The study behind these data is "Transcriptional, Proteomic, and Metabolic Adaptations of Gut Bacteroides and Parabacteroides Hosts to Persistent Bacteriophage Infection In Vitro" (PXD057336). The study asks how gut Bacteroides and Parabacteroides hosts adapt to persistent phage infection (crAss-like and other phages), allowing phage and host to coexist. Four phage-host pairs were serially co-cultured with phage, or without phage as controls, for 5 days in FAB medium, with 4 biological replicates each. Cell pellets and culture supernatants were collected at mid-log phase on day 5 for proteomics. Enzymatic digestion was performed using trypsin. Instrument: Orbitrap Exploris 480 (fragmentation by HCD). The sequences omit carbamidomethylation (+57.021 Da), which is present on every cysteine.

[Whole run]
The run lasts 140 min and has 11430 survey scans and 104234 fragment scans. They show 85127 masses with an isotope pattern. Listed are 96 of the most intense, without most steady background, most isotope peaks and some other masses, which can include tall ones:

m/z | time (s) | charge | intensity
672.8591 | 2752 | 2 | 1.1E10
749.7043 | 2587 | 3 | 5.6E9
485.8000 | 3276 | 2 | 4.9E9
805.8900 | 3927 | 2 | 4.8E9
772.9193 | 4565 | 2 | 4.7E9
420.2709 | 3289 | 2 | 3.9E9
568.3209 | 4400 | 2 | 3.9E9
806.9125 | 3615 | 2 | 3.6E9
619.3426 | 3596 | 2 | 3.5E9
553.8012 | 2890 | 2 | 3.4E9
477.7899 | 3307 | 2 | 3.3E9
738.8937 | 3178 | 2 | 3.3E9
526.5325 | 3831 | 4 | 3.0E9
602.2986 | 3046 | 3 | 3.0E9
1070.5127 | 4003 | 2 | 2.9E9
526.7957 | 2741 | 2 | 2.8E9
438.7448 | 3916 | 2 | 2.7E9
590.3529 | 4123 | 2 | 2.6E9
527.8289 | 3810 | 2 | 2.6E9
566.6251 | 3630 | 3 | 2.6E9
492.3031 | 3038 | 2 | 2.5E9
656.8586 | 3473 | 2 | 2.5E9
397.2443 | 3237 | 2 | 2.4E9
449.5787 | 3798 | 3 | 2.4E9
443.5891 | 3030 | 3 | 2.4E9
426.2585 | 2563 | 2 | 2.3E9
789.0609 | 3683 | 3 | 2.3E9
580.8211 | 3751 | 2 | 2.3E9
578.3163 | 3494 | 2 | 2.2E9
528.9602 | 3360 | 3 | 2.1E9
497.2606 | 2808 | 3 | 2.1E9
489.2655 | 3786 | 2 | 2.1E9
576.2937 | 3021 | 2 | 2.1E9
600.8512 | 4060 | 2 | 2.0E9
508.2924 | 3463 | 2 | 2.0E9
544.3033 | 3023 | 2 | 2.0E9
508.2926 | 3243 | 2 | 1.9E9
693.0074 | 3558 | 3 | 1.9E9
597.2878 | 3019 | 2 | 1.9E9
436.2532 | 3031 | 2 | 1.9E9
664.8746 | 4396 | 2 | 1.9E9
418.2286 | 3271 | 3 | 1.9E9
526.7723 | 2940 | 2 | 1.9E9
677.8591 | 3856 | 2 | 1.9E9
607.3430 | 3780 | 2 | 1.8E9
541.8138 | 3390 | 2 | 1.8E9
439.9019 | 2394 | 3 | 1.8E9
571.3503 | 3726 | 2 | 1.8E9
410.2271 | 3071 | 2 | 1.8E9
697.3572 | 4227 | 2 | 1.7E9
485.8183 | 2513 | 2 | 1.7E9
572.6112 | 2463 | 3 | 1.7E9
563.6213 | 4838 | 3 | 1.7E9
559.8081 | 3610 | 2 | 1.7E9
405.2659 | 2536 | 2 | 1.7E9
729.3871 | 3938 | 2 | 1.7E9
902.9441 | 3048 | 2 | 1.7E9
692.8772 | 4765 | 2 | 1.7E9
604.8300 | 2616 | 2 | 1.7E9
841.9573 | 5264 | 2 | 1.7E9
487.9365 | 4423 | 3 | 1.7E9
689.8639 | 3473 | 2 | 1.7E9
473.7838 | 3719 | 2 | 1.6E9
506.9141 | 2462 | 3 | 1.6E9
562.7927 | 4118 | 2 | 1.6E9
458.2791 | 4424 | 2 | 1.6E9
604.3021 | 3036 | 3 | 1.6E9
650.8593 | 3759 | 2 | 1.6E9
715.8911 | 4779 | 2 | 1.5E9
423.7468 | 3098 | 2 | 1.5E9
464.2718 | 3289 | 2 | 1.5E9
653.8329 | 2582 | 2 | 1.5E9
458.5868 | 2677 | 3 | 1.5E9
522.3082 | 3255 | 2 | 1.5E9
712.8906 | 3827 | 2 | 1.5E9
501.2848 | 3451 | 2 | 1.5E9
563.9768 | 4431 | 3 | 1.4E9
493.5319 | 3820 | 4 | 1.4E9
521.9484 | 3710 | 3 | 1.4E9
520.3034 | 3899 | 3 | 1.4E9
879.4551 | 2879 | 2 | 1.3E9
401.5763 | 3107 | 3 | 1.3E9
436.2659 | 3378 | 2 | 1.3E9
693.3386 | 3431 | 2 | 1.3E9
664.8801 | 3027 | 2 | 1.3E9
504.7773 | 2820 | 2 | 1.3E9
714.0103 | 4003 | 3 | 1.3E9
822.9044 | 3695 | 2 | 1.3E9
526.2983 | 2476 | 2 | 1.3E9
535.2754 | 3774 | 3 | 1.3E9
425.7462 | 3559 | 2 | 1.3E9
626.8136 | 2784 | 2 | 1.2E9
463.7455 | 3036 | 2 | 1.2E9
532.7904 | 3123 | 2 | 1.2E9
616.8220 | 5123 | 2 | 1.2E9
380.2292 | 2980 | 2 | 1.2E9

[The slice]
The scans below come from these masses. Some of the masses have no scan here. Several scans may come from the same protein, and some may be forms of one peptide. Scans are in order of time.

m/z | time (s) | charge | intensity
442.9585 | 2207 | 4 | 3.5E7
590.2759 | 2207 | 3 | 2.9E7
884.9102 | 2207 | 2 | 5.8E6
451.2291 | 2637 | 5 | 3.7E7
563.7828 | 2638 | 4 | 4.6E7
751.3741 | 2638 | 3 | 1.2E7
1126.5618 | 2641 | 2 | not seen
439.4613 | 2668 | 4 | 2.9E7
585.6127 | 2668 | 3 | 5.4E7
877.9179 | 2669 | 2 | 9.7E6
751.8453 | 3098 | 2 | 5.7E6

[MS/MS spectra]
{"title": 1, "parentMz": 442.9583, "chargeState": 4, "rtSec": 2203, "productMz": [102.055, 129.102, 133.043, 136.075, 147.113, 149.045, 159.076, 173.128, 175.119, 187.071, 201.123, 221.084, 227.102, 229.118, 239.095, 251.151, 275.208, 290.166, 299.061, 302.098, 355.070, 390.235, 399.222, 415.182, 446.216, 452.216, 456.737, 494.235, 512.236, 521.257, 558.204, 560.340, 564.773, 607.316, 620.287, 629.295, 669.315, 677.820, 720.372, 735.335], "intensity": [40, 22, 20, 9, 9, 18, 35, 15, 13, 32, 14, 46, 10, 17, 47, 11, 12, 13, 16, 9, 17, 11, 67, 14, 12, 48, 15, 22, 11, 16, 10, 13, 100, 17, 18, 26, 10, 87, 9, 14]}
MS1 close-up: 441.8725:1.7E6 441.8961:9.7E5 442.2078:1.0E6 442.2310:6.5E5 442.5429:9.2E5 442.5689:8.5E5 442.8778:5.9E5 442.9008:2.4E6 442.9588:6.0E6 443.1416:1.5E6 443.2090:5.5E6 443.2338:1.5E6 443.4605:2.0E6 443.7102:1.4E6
Peptide candidates:
  IDADPESEDVRHTER, 99%
From: Vitamin B12-dependent ribonucleotide reductase (DWX27_15670, A0A3E4KYZ8, Bacteroides intestinalis)
Marked peaks: 102.055 imm E, 159.076 internal DA-CO, 175.119 y1, 187.071 internal DA, 201.123 a2, 227.102 internal PE, 229.118 b2, 302.098 internal DAD, 399.222 y6++, 415.182 b4, 452.216 y11+++, 456.737 y7++, 512.236 b5, 521.257 y8++, 558.204 internal PESED, 564.773 y9++, 620.287 y10-H2O++, 629.295 y10++, 677.820 y11++, 735.335 y12++

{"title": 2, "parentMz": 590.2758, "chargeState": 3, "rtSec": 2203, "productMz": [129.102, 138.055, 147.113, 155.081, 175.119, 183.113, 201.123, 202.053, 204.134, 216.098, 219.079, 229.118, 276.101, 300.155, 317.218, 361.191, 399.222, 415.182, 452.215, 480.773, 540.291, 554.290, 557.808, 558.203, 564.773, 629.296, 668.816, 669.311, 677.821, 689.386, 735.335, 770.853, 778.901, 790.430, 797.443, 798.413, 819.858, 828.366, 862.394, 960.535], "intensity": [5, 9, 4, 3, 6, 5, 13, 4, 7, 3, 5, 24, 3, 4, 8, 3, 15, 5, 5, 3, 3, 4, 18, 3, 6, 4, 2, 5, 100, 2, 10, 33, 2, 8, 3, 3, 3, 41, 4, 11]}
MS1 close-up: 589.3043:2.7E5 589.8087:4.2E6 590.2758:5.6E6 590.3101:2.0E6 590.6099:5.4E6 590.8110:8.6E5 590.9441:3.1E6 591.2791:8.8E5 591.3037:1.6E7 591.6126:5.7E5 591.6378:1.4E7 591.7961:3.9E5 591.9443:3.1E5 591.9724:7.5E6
The same neutral mass as scan 1, at another charge and at about the same time. Shared peaks include that scan's b2, b4, y1, y6++, y9++, y10++, y11++ and y12++.
Peptide candidates:
  IDADPESEDVRHTER, 99%
From: Vitamin B12-dependent ribonucleotide reductase (DWX27_15670, A0A3E4KYZ8, Bacteroides intestinalis)
Marked peaks: 175.119 y1, 201.123 a2, 229.118 b2, 300.155 b3, 399.222 y6++, 415.182 b4, 558.203 internal PESED, 564.773 y9++, 629.296 y10++, 668.816 y11-H2O++, 669.311 y11-NH3++, 677.821 y11++, 735.335 y12++, 770.853 y13++, 797.443 y6, 819.858 y14-NH3++, 828.366 y14++
Likely co-fragmented peptide: AM[Oxidation]GITKEDIGK, charge 2, m/z 589.81; its peaks: 147.113 y1, 204.134 y2, 219.079 b2, 276.101 b3, 317.218 y3, 689.386 y6, 790.430 y7, 862.394 b8, 960.535 y9

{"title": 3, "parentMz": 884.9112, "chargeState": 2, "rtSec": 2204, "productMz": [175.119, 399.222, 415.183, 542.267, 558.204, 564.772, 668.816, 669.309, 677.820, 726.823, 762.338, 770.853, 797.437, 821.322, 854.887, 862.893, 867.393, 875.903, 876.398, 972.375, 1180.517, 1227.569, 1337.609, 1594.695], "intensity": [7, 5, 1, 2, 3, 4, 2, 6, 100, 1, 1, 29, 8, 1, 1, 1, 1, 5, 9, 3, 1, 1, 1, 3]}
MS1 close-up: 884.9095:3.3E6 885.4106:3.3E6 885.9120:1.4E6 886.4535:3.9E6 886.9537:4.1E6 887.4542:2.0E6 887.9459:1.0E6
The same neutral mass as scan 2, in a different charge state and at about the same time. The peaks in common include scan 2's b4, y1, y6, y9++, y11++ and y13++.
Peptide candidates:
  IDADPESEDVRHTER, 90%
From: Vitamin B12-dependent ribonucleotide reductase (DWX27_15670, A0A3E4KYZ8, Bacteroides intestinalis)
Marked peaks: 175.119 y1, 415.183 b4, 542.267 y4, 558.204 internal PESED, 564.772 y9++, 668.816 y11-H2O++, 669.309 y11-NH3++, 677.820 y11++, 726.823 y12-NH3++, 762.338 y13-NH3++, 770.853 y13++, 797.437 y6, 875.903 p-H2O++, 876.398 p-NH3++, 972.375 b9, 1337.609 y11-NH3, 1594.695 b14

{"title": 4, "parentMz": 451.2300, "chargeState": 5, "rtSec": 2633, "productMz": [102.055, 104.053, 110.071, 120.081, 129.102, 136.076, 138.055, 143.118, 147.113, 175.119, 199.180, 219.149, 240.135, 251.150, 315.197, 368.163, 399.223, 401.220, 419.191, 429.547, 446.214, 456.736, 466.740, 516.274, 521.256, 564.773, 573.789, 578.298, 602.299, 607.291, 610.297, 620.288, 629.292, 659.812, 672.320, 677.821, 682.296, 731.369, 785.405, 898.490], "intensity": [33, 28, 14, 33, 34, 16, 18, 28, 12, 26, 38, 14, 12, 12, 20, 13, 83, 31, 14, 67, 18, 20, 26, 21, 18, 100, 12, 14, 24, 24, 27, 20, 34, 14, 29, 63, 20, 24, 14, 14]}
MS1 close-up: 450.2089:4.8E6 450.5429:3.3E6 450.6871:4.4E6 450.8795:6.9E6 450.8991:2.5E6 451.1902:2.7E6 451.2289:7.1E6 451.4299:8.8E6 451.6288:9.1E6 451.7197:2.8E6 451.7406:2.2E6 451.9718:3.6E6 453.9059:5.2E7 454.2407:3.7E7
Against scan 3, this peptide measures about 483.31 Da heavier. Shared peaks include scan 3's y1, y9++ and y11++. Shifted by that mass: that scan's b4 to 898.490 (b8 here).
Peptide candidates:
  IIEKIDADPESEDVRHTER, 90%
From: Vitamin B12-dependent ribonucleotide reductase (DWX27_15670, A0A3E4KYZ8, Bacteroides intestinalis)
Marked peaks: 102.055 imm E, 110.071 imm H, 175.119 y1, 199.180 a2, 399.223 y6++, 456.736 y7++, 521.256 y8++, 564.773 y9++, 620.288 y10-H2O++, 629.292 y10++, 677.821 y11++, 898.490 b8

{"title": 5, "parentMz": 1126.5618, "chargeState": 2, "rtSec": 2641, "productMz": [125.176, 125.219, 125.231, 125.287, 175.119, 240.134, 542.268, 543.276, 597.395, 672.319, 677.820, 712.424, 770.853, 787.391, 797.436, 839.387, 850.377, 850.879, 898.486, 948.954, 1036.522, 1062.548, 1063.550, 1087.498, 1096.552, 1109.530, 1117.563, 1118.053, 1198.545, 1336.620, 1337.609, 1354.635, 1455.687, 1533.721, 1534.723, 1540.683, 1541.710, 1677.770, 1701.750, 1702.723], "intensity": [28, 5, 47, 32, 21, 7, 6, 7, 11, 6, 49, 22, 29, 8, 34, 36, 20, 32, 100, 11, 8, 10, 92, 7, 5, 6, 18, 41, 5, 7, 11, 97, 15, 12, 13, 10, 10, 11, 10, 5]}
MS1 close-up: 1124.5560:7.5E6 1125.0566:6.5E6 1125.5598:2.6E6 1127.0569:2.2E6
The same neutral mass as scan 4, at another charge and at about the same time. Shared peaks include that scan's b8, y1 and y11++.
Peptide candidates:
  IIEKIDADPESEDVRHTER, 90%
From: Vitamin B12-dependent ribonucleotide reductase (DWX27_15670, A0A3E4KYZ8, Bacteroides intestinalis)
Marked peaks: 175.119 y1, 542.268 y4, 597.395 b5, 677.820 y11++, 712.424 b6, 770.853 y13++, 797.436 y6, 898.486 b8, 948.954 y16++, 1117.563 p-H2O++, 1118.053 p-NH3++, 1336.620 y11-H2O, 1337.609 y11-NH3, 1354.635 y11, 1455.687 b13, 1540.683 y13

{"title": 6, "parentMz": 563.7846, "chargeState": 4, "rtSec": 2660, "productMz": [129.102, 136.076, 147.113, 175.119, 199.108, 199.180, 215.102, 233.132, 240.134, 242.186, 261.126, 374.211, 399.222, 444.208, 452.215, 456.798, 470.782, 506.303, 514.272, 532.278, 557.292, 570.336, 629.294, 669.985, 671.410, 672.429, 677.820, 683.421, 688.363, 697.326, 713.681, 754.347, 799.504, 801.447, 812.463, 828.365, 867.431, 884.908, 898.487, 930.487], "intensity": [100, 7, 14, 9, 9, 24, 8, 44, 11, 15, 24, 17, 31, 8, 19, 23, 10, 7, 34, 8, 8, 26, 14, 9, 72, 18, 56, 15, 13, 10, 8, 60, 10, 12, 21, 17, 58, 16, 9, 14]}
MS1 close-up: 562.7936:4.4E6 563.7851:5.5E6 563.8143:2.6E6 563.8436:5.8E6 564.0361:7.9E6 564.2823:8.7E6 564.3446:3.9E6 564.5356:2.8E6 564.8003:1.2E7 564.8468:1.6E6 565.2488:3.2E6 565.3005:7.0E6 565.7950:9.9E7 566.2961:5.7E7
The same neutral mass as scan 5, at another charge and at about the same time. Recurring here: scan 5's b8, y1 and y11++.
Peptide candidates:
  IIEKIDADPESEDVRHTER, 90%
From: Vitamin B12-dependent ribonucleotide reductase (DWX27_15670, A0A3E4KYZ8, Bacteroides intestinalis)
Marked peaks: 175.119 y1, 199.180 a2, 399.222 y6++, 452.215 y11+++, 629.294 y10++, 677.820 y11++, 713.681 y18+++, 828.365 y14++, 884.908 y15++, 898.487 b8
Likely co-fragmented peptide: M[Oxidation]IIGGGSAYSR, charge 2, m/z 564.28; its peaks: 261.126 b2, 374.211 b3, 697.326 y7, 754.347 y8, 867.431 y9

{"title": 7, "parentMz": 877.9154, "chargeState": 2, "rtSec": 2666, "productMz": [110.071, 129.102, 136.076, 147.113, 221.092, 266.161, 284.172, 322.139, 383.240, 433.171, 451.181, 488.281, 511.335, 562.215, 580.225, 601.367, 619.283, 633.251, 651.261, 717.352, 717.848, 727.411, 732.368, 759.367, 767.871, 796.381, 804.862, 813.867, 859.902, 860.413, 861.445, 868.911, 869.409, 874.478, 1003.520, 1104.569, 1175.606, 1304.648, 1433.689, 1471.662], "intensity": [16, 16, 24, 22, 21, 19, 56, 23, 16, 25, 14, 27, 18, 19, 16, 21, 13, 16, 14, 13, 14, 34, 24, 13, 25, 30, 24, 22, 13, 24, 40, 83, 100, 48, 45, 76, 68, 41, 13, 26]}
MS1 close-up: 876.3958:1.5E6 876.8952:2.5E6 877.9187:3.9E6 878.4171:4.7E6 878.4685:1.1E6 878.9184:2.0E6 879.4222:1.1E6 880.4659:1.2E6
Peptide candidates:
  YGTEEATEFSEKVHK, 99%
From: Vitamin B12-dependent ribonucleotide reductase (DWX27_15670, A0A3E4KYZ8, Bacteroides intestinalis)
Marked peaks: 110.071 imm H, 129.102 y1-H2O, 136.076 imm Y, 147.113 y1, 221.092 b2, 266.161 y2-H2O, 284.172 y2, 322.139 b3, 383.240 y3, 433.171 b4-H2O, 451.181 b4, 511.335 y4, 562.215 b5-H2O, 580.225 b5, 633.251 b6-H2O, 651.261 b6, 717.352 y12++, 717.848 y12++ isotope, 727.411 y6, 767.871 y13++, 796.381 y14++, 804.862 b14++, 868.911 p-H2O++, 869.409 p-NH3++, 874.478 y7, 1003.520 y8, 1104.569 y9, 1175.606 y10, 1304.648 y11, 1433.689 y12, 1471.662 b13

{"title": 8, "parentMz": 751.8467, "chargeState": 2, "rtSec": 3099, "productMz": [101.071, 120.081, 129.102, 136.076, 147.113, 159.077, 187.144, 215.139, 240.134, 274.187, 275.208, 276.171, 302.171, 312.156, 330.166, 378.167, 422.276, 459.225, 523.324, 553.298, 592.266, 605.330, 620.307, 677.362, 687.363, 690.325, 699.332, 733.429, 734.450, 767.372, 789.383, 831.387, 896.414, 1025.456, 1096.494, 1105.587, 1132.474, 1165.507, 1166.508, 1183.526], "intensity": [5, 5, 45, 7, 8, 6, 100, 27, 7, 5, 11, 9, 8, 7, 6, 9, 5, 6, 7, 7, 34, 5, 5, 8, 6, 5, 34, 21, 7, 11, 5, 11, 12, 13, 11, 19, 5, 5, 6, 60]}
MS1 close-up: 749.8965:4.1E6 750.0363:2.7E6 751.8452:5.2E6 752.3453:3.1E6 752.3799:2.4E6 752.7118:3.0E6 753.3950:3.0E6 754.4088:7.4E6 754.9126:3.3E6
Peptide candidates:
  EKIDADPESEDVR, 45%
From: Vitamin B12-dependent ribonucleotide reductase (DWX27_15670, A0A3E4KYZ8, Bacteroides intestinalis), if the peptide is right
Marked peaks: 240.134 b2-H2O, 274.187 y2, 831.387 y7, 1096.494 b10-H2O, 1132.474 y10

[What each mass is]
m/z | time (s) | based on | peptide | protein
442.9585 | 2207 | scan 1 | IDADPESEDVRHTER | Vitamin B12-dependent ribonucleotide reductase (A0A3E4KYZ8)
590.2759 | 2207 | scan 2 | IDADPESEDVRHTER | Vitamin B12-dependent ribonucleotide reductase (A0A3E4KYZ8)
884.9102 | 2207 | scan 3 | IDADPESEDVRHTER | Vitamin B12-dependent ribonucleotide reductase (A0A3E4KYZ8)
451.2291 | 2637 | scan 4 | IIEKIDADPESEDVRHTER | Vitamin B12-dependent ribonucleotide reductase (A0A3E4KYZ8)
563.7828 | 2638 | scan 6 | IIEKIDADPESEDVRHTER | Vitamin B12-dependent ribonucleotide reductase (A0A3E4KYZ8)
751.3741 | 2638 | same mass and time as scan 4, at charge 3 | IIEKIDADPESEDVRHTER | Vitamin B12-dependent ribonucleotide reductase (A0A3E4KYZ8)
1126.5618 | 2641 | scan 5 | IIEKIDADPESEDVRHTER | Vitamin B12-dependent ribonucleotide reductase (A0A3E4KYZ8)
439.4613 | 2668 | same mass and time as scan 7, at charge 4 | YGTEEATEFSEKVHK | Vitamin B12-dependent ribonucleotide reductase (A0A3E4KYZ8)
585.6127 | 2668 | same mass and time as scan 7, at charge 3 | YGTEEATEFSEKVHK | Vitamin B12-dependent ribonucleotide reductase (A0A3E4KYZ8)
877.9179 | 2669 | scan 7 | YGTEEATEFSEKVHK | Vitamin B12-dependent ribonucleotide reductase (A0A3E4KYZ8)
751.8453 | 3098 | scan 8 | EKIDADPESEDVR (only a guess) | Vitamin B12-dependent ribonucleotide reductase (A0A3E4KYZ8), if the peptide is right

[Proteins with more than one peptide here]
- Scans 1, 2, 3, 4, 5, 6 and 7: 3 peptides of Vitamin B12-dependent ribonucleotide reductase (DWX27_15670, A0A3E4KYZ8, Bacteroides intestinalis). These scans cover residues 360-378 and 412-426 of its 845 residues. Scan 8 may belong here too.